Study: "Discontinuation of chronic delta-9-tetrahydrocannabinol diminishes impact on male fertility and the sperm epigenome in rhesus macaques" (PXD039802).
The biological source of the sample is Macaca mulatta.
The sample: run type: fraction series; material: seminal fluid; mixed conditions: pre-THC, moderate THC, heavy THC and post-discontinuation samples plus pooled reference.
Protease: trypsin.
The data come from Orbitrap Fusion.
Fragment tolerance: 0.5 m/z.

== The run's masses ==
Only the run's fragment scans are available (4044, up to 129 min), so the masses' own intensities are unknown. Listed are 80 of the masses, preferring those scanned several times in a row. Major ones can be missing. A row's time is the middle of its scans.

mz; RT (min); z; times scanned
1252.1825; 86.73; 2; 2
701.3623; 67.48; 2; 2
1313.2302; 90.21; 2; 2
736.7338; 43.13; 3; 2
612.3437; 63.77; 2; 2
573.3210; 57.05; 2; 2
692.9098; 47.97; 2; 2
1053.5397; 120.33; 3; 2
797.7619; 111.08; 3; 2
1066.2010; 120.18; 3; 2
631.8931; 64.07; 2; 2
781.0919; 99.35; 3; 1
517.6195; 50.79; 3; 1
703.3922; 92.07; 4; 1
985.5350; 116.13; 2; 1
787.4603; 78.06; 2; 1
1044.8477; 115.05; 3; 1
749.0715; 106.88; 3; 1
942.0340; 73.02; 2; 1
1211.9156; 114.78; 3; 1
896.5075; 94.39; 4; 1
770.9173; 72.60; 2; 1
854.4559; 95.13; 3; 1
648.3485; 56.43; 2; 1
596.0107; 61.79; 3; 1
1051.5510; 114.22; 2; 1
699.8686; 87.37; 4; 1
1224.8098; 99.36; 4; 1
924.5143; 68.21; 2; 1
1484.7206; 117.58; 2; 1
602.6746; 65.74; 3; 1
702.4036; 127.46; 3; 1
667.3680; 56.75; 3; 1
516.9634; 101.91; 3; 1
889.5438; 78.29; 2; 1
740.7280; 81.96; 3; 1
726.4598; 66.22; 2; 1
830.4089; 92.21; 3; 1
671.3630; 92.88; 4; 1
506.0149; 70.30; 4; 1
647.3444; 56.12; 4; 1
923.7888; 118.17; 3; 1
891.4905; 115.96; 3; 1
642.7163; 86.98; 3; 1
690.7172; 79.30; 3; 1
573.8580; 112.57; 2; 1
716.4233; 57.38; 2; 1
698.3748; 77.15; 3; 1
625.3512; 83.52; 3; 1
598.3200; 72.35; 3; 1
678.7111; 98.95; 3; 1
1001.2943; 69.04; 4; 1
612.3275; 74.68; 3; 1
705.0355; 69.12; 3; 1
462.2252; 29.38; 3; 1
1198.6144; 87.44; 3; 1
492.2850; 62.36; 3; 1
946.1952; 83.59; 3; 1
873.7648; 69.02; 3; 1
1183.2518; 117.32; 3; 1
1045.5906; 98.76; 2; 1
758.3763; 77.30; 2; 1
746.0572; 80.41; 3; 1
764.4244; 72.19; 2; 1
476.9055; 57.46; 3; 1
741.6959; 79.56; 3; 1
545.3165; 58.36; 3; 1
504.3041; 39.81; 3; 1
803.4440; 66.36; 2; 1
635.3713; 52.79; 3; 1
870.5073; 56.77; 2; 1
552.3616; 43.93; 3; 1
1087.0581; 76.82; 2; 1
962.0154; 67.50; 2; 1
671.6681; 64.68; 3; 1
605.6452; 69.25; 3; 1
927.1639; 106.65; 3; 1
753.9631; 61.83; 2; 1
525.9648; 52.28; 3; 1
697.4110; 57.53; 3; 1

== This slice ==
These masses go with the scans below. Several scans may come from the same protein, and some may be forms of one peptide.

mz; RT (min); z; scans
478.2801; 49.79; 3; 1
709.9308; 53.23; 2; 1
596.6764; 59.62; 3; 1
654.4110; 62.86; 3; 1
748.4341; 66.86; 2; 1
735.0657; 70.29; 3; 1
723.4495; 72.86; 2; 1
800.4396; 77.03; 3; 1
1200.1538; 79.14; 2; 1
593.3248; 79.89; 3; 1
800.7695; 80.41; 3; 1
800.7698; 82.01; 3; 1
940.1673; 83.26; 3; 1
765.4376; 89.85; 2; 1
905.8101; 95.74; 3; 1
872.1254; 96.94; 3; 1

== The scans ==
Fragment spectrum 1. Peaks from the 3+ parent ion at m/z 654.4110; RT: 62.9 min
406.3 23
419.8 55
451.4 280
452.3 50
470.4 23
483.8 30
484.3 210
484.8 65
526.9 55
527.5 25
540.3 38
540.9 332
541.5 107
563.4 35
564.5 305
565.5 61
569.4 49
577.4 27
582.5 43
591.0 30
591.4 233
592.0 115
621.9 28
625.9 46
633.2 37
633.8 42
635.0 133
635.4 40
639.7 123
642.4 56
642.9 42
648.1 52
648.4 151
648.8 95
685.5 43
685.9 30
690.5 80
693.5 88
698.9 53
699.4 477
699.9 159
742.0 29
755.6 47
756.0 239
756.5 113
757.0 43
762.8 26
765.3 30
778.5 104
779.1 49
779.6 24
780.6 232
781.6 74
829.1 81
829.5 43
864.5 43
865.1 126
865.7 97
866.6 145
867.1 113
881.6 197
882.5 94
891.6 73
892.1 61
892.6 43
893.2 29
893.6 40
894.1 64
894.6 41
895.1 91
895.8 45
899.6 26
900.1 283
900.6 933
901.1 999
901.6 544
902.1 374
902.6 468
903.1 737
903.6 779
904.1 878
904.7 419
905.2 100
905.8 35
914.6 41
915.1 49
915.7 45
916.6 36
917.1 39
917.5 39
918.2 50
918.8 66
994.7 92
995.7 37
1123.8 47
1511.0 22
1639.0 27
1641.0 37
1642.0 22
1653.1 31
Leading candidate: [+304.2071]-TK[+304.2071]ELTSELK[+304.2071], 99%
From: Lipocalin 2 (LCN2, H9H4D4)
Assigned peaks:
451.4 → y1
564.5 → y2
693.5 → y3
780.6 → y4
881.6 → y5
994.7 → y6
1123.8 → y7
778.5 → y8^2
406.3 → b1
484.3 → b3^2
540.9 → b4^2
591.4 → b5^2
635.0 → b6^2
699.4 → b7^2
1511.0 → b8
756.0 → b8^2
690.5 → b7-18^2
648.4 → parent-18^3
452.3 → y1 M+1
565.5 → y2 M+1
781.6 → y4 M+1
882.5 → y5 M+1
995.7 → y6 M+1

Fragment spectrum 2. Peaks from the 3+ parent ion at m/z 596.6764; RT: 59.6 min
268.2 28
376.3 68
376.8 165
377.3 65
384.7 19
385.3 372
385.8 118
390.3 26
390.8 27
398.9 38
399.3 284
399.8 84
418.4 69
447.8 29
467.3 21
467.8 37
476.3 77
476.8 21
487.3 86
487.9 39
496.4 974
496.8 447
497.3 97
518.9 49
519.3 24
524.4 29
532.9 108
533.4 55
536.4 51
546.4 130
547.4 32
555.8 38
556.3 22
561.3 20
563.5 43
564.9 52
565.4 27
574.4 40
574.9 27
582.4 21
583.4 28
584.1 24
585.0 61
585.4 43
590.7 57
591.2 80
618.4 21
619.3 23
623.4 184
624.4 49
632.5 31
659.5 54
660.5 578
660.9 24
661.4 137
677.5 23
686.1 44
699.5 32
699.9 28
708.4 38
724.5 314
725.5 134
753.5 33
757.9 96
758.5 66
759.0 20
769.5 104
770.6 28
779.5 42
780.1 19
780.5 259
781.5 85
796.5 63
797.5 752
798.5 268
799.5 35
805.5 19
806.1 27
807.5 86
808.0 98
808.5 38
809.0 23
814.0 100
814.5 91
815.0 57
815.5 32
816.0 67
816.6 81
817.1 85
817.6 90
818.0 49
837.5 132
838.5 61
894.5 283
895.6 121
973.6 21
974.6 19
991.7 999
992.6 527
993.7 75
Leading candidate: [+304.2071]-IQNHPGLTSYVVR, 99%
From: Lipocalin 2 (LCN2, H9H4D4)
Assigned peaks:
536.4 → y4
623.4 → y5
724.5 → y6
837.5 → y7
991.7 → y9
496.4 → y9^2
564.9 → y10^2
418.4 → b1
546.4 → b2
660.5 → b3
797.5 → b4
399.3 → b4^2
476.3 → b6^2
532.9 → b7^2
583.4 → b8^2
708.4 → b10^2
757.9 → b11^2
807.5 → b12^2
487.3 → y9-18^2
779.5 → b4-18
780.5 → b4-17
632.5 → a3
769.5 → a4
894.5 → y8 or b5
547.4 → b2 M+1
624.4 → y5 M+1
725.5 → y6 M+1
781.5 → b4-17 M+1
798.5 → b4 M+1
838.5 → y7 M+1
992.6 → y9 M+1

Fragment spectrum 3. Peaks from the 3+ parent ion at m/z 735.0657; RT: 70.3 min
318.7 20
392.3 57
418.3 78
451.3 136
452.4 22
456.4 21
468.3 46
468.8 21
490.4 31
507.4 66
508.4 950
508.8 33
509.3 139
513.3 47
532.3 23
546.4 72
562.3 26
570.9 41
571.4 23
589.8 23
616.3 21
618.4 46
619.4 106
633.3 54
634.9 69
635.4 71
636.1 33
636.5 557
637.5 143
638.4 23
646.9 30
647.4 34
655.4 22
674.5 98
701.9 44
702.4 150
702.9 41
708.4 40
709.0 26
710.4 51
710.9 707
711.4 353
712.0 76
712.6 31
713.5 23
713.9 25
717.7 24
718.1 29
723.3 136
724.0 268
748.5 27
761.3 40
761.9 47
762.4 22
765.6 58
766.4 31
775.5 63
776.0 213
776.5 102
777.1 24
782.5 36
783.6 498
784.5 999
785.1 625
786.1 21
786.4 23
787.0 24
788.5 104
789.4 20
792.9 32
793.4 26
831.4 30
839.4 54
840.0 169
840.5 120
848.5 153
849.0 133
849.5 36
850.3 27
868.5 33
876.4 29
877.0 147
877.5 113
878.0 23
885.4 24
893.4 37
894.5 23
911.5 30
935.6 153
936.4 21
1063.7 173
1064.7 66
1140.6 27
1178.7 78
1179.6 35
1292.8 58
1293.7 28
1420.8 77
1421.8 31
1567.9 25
Leading candidate: [+304.2071]-LQQNFQDNQFQGK[+304.2071], 99%
From: Lipocalin 2 (LCN2, H9H4D4)
Assigned peaks:
451.3 → y1
508.4 → y2
636.5 → y3
783.6 → y4
911.5 → y5
513.3 → y6^2
1140.6 → y7
570.9 → y7^2
634.9 → y8^2
708.4 → y9^2
418.3 → b1
546.4 → b2
674.5 → b3
788.5 → b4
935.6 → b5
1063.7 → b6
532.3 → b6^2
1178.7 → b7
589.8 → b7^2
1292.8 → b8
646.9 → b8^2
1420.8 → b9
710.9 → b9^2
1567.9 → b10
784.5 → b10^2
848.5 → b11^2
877.0 → b12^2
490.4 → y2-18
618.4 → y3-18
619.4 → y3-17
452.4 → y1 M+1
637.5 → y3 M+1
789.4 → b4 M+1
936.4 → b5 M+1
1064.7 → b6 M+1
1179.6 → b7 M+1
1293.7 → b8 M+1
1421.8 → b9 M+1

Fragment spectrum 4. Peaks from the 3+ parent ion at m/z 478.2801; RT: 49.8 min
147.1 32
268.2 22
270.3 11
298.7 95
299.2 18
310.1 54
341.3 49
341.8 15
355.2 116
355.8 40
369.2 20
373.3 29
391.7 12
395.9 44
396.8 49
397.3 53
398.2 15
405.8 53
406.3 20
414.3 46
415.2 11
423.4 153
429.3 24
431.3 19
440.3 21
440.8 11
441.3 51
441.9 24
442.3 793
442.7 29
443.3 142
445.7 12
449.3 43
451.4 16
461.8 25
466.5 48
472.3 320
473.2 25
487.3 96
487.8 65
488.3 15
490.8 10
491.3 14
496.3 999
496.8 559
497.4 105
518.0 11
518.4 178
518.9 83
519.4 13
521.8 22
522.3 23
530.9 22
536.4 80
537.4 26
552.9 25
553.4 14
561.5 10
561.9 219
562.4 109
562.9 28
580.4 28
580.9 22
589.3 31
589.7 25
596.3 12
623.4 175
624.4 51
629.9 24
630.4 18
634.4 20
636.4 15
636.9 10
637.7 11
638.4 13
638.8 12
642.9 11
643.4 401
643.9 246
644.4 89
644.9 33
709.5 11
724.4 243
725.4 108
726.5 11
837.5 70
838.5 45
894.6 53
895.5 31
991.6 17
Relative to scan 2, the neutral mass is about 355.19 Da lighter. Recurring here: that scan's y4, y5, y6, y7, y9 and y9^2. Shifted by that mass, divided by the ion's charge: scan 2's b4 to 442.3 (b1 here), b6^2 to 298.7 (b3^2 here), b8^2 to 405.8 (b5^2 here), b10^2 to 530.9 (b7^2 here), b11^2 to 580.4 (b8^2 here).
Leading candidate: [+304.2071]-HPGLTSYVVR, 99%
From: Lipocalin 2 (LCN2, H9H4D4)
Assigned peaks:
373.3 → y3
536.4 → y4
623.4 → y5
724.4 → y6
837.5 → y7
894.6 → y8
991.6 → y9
496.3 → y9^2
442.3 → b1
298.7 → b3^2
405.8 → b5^2
449.3 → b6^2
530.9 → b7^2
580.4 → b8^2
629.9 → b9^2
518.4 → y4-18
487.3 → y9-18^2
414.3 → a1
355.2 → y3-18 or b4^2
472.3 → parent-18^3
537.4 → y4 M+1
624.4 → y5 M+1
725.4 → y6 M+1
838.5 → y7 M+1
895.5 → y8 M+1

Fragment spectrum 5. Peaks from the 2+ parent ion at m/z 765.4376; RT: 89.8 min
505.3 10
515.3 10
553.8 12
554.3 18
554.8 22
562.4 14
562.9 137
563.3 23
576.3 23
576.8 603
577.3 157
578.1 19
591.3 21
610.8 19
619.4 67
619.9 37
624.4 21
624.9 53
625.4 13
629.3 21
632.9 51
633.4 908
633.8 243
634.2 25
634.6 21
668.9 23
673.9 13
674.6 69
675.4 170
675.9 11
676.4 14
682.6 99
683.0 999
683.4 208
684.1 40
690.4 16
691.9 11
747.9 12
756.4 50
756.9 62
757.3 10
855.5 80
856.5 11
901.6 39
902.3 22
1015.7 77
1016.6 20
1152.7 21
Leading candidate: [+304.2071]-SLGLPENHIVF, 99%
From: Lipocalin 2 (LCN2, H9H4D4)
Assigned peaks:
629.3 → y5
855.5 → y7
675.4 → b4
901.6 → b6
1015.7 → b7
1152.7 → b8
576.8 → b8^2
633.4 → b9^2
683.0 → b10^2
756.4 → parent-18^2
856.5 → y7 M+1
1016.6 → b7 M+1

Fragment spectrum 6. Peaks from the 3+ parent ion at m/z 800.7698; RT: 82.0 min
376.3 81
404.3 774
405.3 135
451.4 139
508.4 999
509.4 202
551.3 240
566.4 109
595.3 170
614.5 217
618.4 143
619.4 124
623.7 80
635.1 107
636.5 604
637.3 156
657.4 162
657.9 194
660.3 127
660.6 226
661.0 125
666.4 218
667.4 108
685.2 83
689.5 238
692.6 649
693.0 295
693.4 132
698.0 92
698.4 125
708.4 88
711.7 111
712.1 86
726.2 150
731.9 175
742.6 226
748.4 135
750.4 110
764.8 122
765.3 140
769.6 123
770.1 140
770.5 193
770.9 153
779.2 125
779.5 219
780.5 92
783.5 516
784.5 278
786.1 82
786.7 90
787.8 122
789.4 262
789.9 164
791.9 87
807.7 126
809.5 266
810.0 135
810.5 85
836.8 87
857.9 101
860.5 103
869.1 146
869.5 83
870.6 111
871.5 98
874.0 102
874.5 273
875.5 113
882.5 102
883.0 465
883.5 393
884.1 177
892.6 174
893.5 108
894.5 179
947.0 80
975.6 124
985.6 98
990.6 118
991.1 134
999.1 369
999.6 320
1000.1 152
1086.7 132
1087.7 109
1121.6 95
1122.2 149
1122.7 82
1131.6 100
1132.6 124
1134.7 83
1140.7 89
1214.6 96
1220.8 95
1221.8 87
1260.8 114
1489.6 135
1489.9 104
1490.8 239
Leading candidate: [+304.2071]-VPLQQN[+0.9840]FQDNQFQGK[+304.2071], 50%; else [+304.2071]-VPLQQ[+0.9840]NFQDNQFQGK[+304.2071], 40%
The site of the modification is ambiguous.
From: Lipocalin 2 (LCN2, H9H4D4)
Assigned peaks (top candidate):
451.4 → y1
508.4 → y2
636.5 → y3
783.5 → y4
1140.7 → y7
635.1 → y8^2
708.4 → y9^2
999.1 → y14^2
404.3 → b1
614.5 → b3
742.6 → b4
870.6 → b5
985.6 → b6
1132.6 → b7
1260.8 → b8
1489.9 → b10
809.5 → b11^2
883.0 → b12^2
947.0 → b13^2
975.6 → b14^2
618.4 → y3-18
376.3 → a1
405.3 → b1 M+1
509.4 → y2 M+1
637.3 → y3 M+1
784.5 → y4 M+1

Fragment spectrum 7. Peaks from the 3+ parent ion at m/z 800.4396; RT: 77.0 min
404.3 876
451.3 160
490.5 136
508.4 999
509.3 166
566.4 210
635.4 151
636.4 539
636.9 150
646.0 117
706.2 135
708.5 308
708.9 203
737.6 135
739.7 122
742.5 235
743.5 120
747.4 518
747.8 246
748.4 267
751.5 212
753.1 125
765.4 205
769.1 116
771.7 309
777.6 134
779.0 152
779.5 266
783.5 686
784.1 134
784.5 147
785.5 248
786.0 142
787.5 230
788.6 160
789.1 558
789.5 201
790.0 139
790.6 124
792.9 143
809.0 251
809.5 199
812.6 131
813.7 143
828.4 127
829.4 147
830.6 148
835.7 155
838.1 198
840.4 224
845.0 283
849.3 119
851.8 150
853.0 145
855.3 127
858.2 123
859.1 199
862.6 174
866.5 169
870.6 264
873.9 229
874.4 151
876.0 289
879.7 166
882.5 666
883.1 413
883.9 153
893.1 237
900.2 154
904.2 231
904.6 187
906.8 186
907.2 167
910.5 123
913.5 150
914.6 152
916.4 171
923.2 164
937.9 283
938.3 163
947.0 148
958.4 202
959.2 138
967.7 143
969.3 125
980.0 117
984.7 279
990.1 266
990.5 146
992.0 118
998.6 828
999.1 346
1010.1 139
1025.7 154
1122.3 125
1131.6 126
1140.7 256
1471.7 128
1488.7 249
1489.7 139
Compared with scan 3, the neutral mass is about 196.12 Da heavier. Recurring here: that scan's y1, y2, y3, y4, y7 and y9^2. Moved by the same mass: that scan's b2 to 742.5 (b4 here), b3 to 870.6 (b5 here), b4 to 984.7 (b6 here), b5 to 1131.6 (b7 here), b8 to 1488.7 (b10 here).
Leading candidate: [+304.2071]-VPLQQNFQDNQFQGK[+304.2071], 99%
From: Lipocalin 2 (LCN2, H9H4D4)
Assigned peaks:
451.3 → y1
508.4 → y2
636.4 → y3
783.5 → y4
1025.7 → y6
1140.7 → y7
708.5 → y9^2
829.4 → y11^2
998.6 → y14^2
404.3 → b1
742.5 → b4
870.6 → b5
984.7 → b6
1131.6 → b7
566.4 → b7^2
1488.7 → b10
809.0 → b11^2
882.5 → b12^2
765.4 → y10^2 or y4-18
509.3 → y2 M+1
743.5 → b4 M+1
1489.7 → b10 M+1

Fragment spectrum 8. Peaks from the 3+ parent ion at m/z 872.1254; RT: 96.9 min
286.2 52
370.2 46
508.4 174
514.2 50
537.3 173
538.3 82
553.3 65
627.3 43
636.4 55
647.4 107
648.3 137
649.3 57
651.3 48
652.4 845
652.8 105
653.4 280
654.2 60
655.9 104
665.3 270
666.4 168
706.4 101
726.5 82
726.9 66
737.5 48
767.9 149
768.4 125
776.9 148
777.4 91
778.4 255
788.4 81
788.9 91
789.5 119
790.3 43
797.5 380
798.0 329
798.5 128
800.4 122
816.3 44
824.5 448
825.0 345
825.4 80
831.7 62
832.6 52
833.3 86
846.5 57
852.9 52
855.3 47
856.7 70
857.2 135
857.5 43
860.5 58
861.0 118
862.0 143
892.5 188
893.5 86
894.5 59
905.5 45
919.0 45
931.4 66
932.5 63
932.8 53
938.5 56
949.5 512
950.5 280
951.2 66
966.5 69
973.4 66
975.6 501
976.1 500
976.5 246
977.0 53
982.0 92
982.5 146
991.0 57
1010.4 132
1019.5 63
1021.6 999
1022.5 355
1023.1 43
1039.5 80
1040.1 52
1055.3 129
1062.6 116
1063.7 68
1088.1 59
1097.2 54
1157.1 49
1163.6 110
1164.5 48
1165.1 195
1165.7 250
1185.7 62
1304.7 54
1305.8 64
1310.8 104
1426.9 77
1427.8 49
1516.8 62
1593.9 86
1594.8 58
Leading candidate: [+304.2071]-TFVPGSQPGEFTLGNIQNHPGL, 99%
From: Lipocalin 2 (LCN2, H9H4D4)
Assigned peaks:
286.2 → y3
537.3 → y5
665.3 → y6
778.4 → y7
892.5 → y8
949.5 → y9
1062.6 → y10
1163.6 → y11
1310.8 → y12
655.9 → y12^2
1593.9 → y15
797.5 → y15^2
982.0 → y19^2
553.3 → b2
652.4 → b3
1021.6 → b7
1304.7 → b10
726.5 → b11^2
776.9 → b12^2
833.3 → b13^2
919.0 → b15^2
975.6 → b16^2
1039.5 → b17^2
1165.1 → b19^2
648.3 → y6-17
767.9 → b12-18^2
824.5 → b13-18^2
966.5 → b16-18^2
788.4 → y15-18^2 or b5-18
538.3 → y5 M+1
649.3 → y6-17 M+1
950.5 → y9 M+1
1022.5 → b7 M+1
1063.7 → y10 M+1
1164.5 → y11 M+1
1594.8 → y15 M+1

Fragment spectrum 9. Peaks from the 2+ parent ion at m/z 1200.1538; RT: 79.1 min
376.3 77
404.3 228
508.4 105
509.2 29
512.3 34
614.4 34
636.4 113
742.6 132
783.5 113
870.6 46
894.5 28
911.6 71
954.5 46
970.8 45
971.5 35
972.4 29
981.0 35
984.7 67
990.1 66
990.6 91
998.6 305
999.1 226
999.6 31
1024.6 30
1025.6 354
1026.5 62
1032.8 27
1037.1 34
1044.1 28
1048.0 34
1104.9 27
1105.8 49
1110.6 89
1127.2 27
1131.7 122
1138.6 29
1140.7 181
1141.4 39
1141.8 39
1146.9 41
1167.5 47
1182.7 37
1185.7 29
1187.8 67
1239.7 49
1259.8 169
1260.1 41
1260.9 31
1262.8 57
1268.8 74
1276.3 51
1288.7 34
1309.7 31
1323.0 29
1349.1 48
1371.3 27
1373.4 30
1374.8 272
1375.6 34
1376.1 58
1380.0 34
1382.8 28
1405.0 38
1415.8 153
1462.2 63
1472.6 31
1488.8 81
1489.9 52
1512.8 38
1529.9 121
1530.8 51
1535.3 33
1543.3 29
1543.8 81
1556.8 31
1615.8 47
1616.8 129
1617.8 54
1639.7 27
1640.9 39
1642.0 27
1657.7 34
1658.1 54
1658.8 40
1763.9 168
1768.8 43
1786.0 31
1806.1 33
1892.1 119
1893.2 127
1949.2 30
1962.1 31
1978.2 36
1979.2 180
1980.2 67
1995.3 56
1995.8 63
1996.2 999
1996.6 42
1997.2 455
Same neutral mass as scan 7, at another charge, but 2 min later. Recurring here: scan 7's b7, b10, y2, y3, y4, y6, y7 and y14^2.
Leading candidate: [+304.2071]-VPLQQNFQDNQFQGK[+304.2071], 99%
From: Lipocalin 2 (LCN2, H9H4D4)
Assigned peaks:
508.4 → y2
636.4 → y3
783.5 → y4
911.6 → y5
1025.6 → y6
1140.7 → y7
1268.8 → y8
1415.8 → y9
1529.9 → y10
1786.0 → y12
1996.2 → y14
998.6 → y14^2
404.3 → b1
614.4 → b3
742.6 → b4
870.6 → b5
984.7 → b6
1131.7 → b7
1259.8 → b8
1374.8 → b9
1488.8 → b10
1616.8 → b11
1763.9 → b12
1892.1 → b13
1949.2 → b14
894.5 → y5-17
1512.8 → y10-17
1640.9 → y11-17
1768.8 → y12-17
376.3 → a1
509.2 → y2 M+1
1026.5 → y6 M+1
1375.6 → b9 M+1
1489.9 → b10 M+1
1530.8 → y10 M+1
1617.8 → b11 M+1
1642.0 → y11-17 M+1
1893.2 → b13 M+1

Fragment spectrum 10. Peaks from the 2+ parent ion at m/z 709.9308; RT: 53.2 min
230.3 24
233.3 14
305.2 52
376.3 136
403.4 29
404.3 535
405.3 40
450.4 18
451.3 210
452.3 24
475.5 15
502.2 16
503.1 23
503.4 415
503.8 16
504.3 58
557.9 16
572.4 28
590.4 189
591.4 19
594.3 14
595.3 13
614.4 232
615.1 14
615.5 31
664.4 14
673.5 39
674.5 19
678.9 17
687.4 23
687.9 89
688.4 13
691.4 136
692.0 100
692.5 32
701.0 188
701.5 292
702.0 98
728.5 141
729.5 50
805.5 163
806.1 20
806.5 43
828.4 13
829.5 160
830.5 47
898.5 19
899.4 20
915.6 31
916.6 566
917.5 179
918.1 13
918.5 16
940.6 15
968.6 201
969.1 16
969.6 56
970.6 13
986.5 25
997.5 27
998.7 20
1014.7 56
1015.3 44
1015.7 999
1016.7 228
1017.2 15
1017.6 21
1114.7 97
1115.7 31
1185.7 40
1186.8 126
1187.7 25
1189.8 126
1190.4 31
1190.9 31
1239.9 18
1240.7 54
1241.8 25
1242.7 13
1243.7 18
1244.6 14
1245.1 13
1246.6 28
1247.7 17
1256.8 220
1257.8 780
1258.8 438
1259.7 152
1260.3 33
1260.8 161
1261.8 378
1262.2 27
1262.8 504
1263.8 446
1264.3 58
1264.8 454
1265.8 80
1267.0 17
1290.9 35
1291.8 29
Leading candidate: [+304.2071]-VVSTNYK[+304.2071], 99%
From: Lipocalin 2 (LCN2, H9H4D4)
Assigned peaks:
451.3 → y1
614.4 → y2
728.5 → y3
829.5 → y4
916.6 → y5
1015.7 → y6
404.3 → b1
503.4 → b2
590.4 → b3
691.4 → b4
805.5 → b5
968.6 → b6
997.5 → y6-18
572.4 → b3-18
673.5 → b4-18
376.3 → a1
701.0 → parent-18^2
405.3 → b1 M+1
452.3 → y1 M+1
591.4 → b3 M+1
674.5 → b4-18 M+1
729.5 → y3 M+1
830.5 → y4 M+1
917.5 → y5 M+1
1016.7 → y6 M+1

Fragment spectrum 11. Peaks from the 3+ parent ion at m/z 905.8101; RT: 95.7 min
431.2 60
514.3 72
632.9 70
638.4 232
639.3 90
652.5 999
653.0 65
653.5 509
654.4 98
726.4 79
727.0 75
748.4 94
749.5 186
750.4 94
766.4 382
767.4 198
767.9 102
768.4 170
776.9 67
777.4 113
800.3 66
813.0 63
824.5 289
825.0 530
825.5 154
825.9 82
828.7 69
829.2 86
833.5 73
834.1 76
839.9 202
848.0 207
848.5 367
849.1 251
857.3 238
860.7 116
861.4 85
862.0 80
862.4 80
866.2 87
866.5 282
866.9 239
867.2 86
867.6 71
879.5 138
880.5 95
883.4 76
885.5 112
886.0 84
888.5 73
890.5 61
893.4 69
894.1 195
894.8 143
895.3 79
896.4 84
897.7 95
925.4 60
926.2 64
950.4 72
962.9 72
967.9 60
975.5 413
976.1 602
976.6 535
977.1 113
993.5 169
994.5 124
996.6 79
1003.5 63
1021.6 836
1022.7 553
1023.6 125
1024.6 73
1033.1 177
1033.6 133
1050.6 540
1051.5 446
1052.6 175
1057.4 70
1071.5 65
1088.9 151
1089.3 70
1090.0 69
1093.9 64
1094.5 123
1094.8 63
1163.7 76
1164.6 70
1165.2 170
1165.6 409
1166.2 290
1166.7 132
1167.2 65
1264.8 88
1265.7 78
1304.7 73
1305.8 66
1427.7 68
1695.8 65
Compared with scan 8, this peptide measures about 101.05 Da heavier. Shared peaks include that scan's b3, b7, b10, b11^2, b12^2, b13^2, b16^2 and b19^2. Moved by the same mass: scan 8's y5 to 638.4 (y6 here), y6 to 766.4 (y7 here), y7 to 879.5 (y8 here), y8 to 993.5 (y9 here), y9 to 1050.6 (y10 here).
Leading candidate: [+304.2071]-TFVPGSQPGEFTLGNIQNHPGLT, 99%
From: Lipocalin 2 (LCN2, H9H4D4)
Assigned peaks:
638.4 → y6
766.4 → y7
879.5 → y8
993.5 → y9
1050.6 → y10
1163.7 → y11
1264.8 → y12
632.9 → y12^2
848.0 → y16^2
652.5 → b3
749.5 → b4
893.4 → b6
1021.6 → b7
1304.7 → b10
726.4 → b11^2
776.9 → b12^2
833.5 → b13^2
862.0 → b14^2
975.5 → b16^2
1165.2 → b19^2
748.4 → y7-18
1033.6 → y10-17
1003.5 → b7-18
767.9 → b12-18^2
824.5 → b13-18^2
639.3 → y6 M+1
750.4 → b4 M+1
767.4 → y7 M+1
880.5 → y8 M+1
994.5 → y9 M+1
1022.7 → b7 M+1
1051.5 → y10 M+1
1164.6 → y11 M+1
1265.7 → y12 M+1
1305.8 → b10 M+1

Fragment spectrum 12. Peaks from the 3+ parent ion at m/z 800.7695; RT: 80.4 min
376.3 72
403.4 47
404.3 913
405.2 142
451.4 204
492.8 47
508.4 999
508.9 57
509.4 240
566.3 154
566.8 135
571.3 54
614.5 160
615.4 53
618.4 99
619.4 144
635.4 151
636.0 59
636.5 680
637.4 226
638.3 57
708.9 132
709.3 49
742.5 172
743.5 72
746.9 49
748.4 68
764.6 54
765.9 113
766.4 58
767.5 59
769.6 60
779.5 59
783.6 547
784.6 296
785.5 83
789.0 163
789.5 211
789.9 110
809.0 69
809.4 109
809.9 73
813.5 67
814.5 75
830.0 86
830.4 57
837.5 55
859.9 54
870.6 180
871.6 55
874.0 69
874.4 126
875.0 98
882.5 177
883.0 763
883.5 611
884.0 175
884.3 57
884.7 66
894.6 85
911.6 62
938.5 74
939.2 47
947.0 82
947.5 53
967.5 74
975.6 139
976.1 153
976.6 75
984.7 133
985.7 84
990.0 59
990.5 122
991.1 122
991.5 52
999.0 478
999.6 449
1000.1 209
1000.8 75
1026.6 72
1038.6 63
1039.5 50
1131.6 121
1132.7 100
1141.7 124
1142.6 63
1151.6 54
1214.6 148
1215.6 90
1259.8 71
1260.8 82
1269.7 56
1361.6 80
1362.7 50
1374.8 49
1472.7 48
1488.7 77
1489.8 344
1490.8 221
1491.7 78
Against scan 7, the neutral mass is about 0.99 Da heavier. Shared peaks include scan 7's b7^2, b11^2, y1, y2, y3, y4, y9^2 and y14^2.
Leading candidate: [+304.2071]-VPLQQNFQDN[+0.9840]QFQGK[+304.2071], 95%
From: Lipocalin 2 (LCN2, H9H4D4)
Assigned peaks:
451.4 → y1
508.4 → y2
636.5 → y3
783.6 → y4
911.6 → y5
1026.6 → y6
1141.7 → y7
571.3 → y7^2
1269.7 → y8
635.4 → y8^2
708.9 → y9^2
765.9 → y10^2
830.0 → y11^2
999.0 → y14^2
404.3 → b1
614.5 → b3
742.5 → b4
870.6 → b5
984.7 → b6
1131.6 → b7
566.3 → b7^2
1259.8 → b8
1374.8 → b9
1489.8 → b10
809.4 → b11^2
883.0 → b12^2
947.0 → b13^2
975.6 → b14^2
618.4 → y3-18
619.4 → y3-17
874.0 → b12-18^2
376.3 → a1
405.2 → b1 M+1
615.4 → b3 M+1
637.4 → y3 M+1
743.5 → b4 M+1
784.6 → y4 M+1
871.6 → b5 M+1
985.7 → b6 M+1
1132.7 → b7 M+1
1142.6 → y7 M+1
1490.8 → b10 M+1

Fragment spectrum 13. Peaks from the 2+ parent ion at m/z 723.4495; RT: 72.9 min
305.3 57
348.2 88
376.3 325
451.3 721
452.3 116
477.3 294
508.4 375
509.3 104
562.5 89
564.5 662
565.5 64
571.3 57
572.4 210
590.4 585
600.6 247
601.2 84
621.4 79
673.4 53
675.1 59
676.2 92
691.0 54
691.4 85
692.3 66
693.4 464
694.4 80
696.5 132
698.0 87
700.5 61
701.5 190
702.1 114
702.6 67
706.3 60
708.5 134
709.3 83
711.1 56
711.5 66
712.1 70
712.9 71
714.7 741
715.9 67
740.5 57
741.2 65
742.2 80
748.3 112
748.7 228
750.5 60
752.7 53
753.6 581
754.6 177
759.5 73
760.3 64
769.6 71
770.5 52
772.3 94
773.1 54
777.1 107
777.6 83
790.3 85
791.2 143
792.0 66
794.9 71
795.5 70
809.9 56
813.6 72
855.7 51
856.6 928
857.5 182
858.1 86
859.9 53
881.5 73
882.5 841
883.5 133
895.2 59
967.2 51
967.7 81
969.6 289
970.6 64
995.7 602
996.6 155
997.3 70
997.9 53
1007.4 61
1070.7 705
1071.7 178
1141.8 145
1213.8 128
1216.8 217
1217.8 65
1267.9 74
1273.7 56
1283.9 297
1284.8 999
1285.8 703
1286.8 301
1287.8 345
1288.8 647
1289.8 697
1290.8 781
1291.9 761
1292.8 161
Leading candidate: [+304.2071]-ATIYELK[+304.2071], 99%
From: Lipocalin 2 (LCN2, H9H4D4)
Assigned peaks:
451.3 → y1
564.5 → y2
693.4 → y3
856.6 → y4
969.6 → y5
1070.7 → y6
376.3 → b1
477.3 → b2
590.4 → b3
753.6 → b4
882.5 → b5
995.7 → b6
572.4 → b3-18
348.2 → a1
562.5 → a3
967.7 → a6
714.7 → parent-18^2
452.3 → y1 M+1
565.5 → y2 M+1
694.4 → y3 M+1
754.6 → b4 M+1
857.5 → y4 M+1
883.5 → b5 M+1
970.6 → y5 M+1
996.6 → b6 M+1
1071.7 → y6 M+1

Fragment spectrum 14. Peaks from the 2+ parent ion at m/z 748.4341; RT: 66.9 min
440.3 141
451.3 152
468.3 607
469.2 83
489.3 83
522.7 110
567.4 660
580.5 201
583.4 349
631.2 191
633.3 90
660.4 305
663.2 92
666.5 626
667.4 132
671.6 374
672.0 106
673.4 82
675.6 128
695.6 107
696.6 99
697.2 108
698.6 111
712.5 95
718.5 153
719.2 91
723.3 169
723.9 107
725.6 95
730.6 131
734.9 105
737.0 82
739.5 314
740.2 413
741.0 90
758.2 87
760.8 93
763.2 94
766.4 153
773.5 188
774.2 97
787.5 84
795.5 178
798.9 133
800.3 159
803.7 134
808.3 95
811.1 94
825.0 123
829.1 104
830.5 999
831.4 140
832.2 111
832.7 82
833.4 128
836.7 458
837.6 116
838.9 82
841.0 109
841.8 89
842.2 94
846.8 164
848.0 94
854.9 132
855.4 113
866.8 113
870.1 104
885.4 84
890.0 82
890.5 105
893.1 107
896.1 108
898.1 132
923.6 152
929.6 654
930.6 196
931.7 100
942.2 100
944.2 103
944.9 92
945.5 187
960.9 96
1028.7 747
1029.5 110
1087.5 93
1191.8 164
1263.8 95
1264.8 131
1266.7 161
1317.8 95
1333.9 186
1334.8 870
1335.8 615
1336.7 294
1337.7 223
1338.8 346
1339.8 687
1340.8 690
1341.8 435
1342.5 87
Leading candidate: [+304.2071]-YVVGLSGNAVGR, 99%
From: Lipocalin 2 (LCN2, H9H4D4)
Assigned peaks:
660.4 → y7
773.5 → y8
830.5 → y9
929.6 → y10
1028.7 → y11
468.3 → b1
567.4 → b2
666.5 → b3
836.7 → b5
923.6 → b6
1264.8 → b10
440.3 → a1
739.5 → parent-18^2
469.2 → b1 M+1
667.4 → b3 M+1
831.4 → y9 M+1
837.6 → b5 M+1
930.6 → y10 M+1
1029.5 → y11 M+1

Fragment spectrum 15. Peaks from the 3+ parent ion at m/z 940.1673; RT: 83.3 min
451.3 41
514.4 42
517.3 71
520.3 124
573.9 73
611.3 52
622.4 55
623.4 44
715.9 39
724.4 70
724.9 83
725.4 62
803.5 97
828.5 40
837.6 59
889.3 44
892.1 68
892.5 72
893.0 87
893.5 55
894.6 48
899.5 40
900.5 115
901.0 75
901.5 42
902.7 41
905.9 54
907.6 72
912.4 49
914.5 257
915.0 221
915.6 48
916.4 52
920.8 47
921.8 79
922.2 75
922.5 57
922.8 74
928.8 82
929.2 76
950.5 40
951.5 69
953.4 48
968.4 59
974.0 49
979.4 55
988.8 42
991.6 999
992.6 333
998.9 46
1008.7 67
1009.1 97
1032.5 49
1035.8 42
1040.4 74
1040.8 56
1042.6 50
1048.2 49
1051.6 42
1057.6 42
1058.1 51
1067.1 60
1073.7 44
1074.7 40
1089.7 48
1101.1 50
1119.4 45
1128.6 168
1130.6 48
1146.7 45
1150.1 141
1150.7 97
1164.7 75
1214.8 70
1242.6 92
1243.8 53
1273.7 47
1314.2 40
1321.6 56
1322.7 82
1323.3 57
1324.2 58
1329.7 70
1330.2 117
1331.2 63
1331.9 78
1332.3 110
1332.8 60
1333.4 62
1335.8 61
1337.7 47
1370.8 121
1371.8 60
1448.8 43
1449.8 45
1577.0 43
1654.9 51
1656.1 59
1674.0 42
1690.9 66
Compared with scan 2, the neutral mass is about 1030.47 Da heavier. Recurring here: that scan's y6, y7 and y9. Moved by the same mass, divided by the ion's charge: that scan's b1 to 1448.8 (b11 here), b3 to 1690.9 (b13 here), b4^2 to 914.5 (b14^2 here), b7^2 to 1048.2 (b17^2 here), b12^2 to 1322.7 (b22^2 here).
Leading candidate: [+304.2071]-SQPGEFTLGNIQNHPGLTSYVVR, 99%
From: Lipocalin 2 (LCN2, H9H4D4)
Assigned peaks:
724.4 → y6
837.6 → y7
991.6 → y9
1128.6 → y10
1242.6 → y11
1370.8 → y12
1654.9 → y15
1008.7 → y18^2
1150.1 → y21^2
520.3 → b2
803.5 → b5
950.5 → b6
1051.6 → b7
1164.7 → b8
1335.8 → b10
1448.8 → b11
724.9 → b11^2
1690.9 → b13
914.5 → b14^2
1048.2 → b17^2
1322.7 → b22^2
1146.7 → b8-18
992.6 → y9 M+1
1243.8 → y11 M+1
1371.8 → y12 M+1
1449.8 → b11 M+1
1656.1 → y15 M+1

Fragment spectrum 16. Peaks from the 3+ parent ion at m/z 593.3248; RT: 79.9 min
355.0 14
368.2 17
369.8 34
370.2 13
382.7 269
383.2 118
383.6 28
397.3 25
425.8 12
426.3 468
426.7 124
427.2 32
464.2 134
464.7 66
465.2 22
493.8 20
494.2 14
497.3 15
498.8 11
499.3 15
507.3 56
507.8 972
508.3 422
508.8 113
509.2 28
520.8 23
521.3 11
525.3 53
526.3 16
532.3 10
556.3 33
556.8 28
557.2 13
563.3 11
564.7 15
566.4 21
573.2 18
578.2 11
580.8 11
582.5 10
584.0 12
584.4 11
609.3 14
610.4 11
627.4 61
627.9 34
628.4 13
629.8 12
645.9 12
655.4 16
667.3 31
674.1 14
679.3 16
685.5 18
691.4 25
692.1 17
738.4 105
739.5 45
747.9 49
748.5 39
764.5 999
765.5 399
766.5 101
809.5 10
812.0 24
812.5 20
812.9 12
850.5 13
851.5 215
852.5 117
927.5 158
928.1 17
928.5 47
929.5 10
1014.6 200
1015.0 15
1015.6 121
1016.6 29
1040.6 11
Leading candidate: [+304.2071]-SAQFLYPAAQLQH, 99%
From: Alpha-mannosidase 2C1 (MAN2C1, I0FGW0)
Assigned peaks:
397.3 → y3
525.3 → y4
667.3 → y6
764.5 → y7
382.7 → y7^2
927.5 → y8
464.2 → y8^2
520.8 → y9^2
738.4 → b4
851.5 → b5
426.3 → b5^2
1014.6 → b6
507.8 → b6^2
556.3 → b7^2
627.4 → b9^2
691.4 → b10^2
747.9 → b11^2
812.0 → b12^2
507.3 → y4-18
526.3 → y4 M+1
739.5 → b4 M+1
765.5 → y7 M+1
852.5 → b5 M+1

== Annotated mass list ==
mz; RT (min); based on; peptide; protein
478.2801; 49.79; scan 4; [+304.2071]-HPGLTSYVVR; LCN2
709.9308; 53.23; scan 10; [+304.2071]-VVSTNYK[+304.2071]; LCN2
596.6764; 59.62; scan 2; [+304.2071]-IQNHPGLTSYVVR; LCN2
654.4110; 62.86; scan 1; [+304.2071]-TK[+304.2071]ELTSELK[+304.2071]; LCN2
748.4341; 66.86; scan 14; [+304.2071]-YVVGLSGNAVGR; LCN2
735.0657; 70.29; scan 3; [+304.2071]-LQQNFQDNQFQGK[+304.2071]; LCN2
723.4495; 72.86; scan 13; [+304.2071]-ATIYELK[+304.2071]; LCN2
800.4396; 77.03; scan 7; [+304.2071]-VPLQQNFQDNQFQGK[+304.2071]; LCN2
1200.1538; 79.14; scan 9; [+304.2071]-VPLQQNFQDNQFQGK[+304.2071]; LCN2
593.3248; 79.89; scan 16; [+304.2071]-SAQFLYPAAQLQH; MAN2C1
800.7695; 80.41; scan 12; [+304.2071]-VPLQQNFQDN[+0.9840]QFQGK[+304.2071]; LCN2
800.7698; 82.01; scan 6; [+304.2071]-VPLQQN[+0.9840]FQDNQFQGK[+304.2071] (site uncertain); LCN2
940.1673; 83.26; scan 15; [+304.2071]-SQPGEFTLGNIQNHPGLTSYVVR; LCN2
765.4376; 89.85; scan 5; [+304.2071]-SLGLPENHIVF; LCN2
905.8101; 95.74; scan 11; [+304.2071]-TFVPGSQPGEFTLGNIQNHPGLT; LCN2
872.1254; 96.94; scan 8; [+304.2071]-TFVPGSQPGEFTLGNIQNHPGL; LCN2

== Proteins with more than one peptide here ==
- Scans 1, 2, 3, 4, 5, 6, 7, 8, 9, 10, 11, 12, 13, 14 and 15: 12 peptides of Lipocalin 2 (LCN2, H9H4D4). These scans cover residues 75-89, 91-102, 112-118, 141-175, 200-208 and 217-227 of its 237 residues.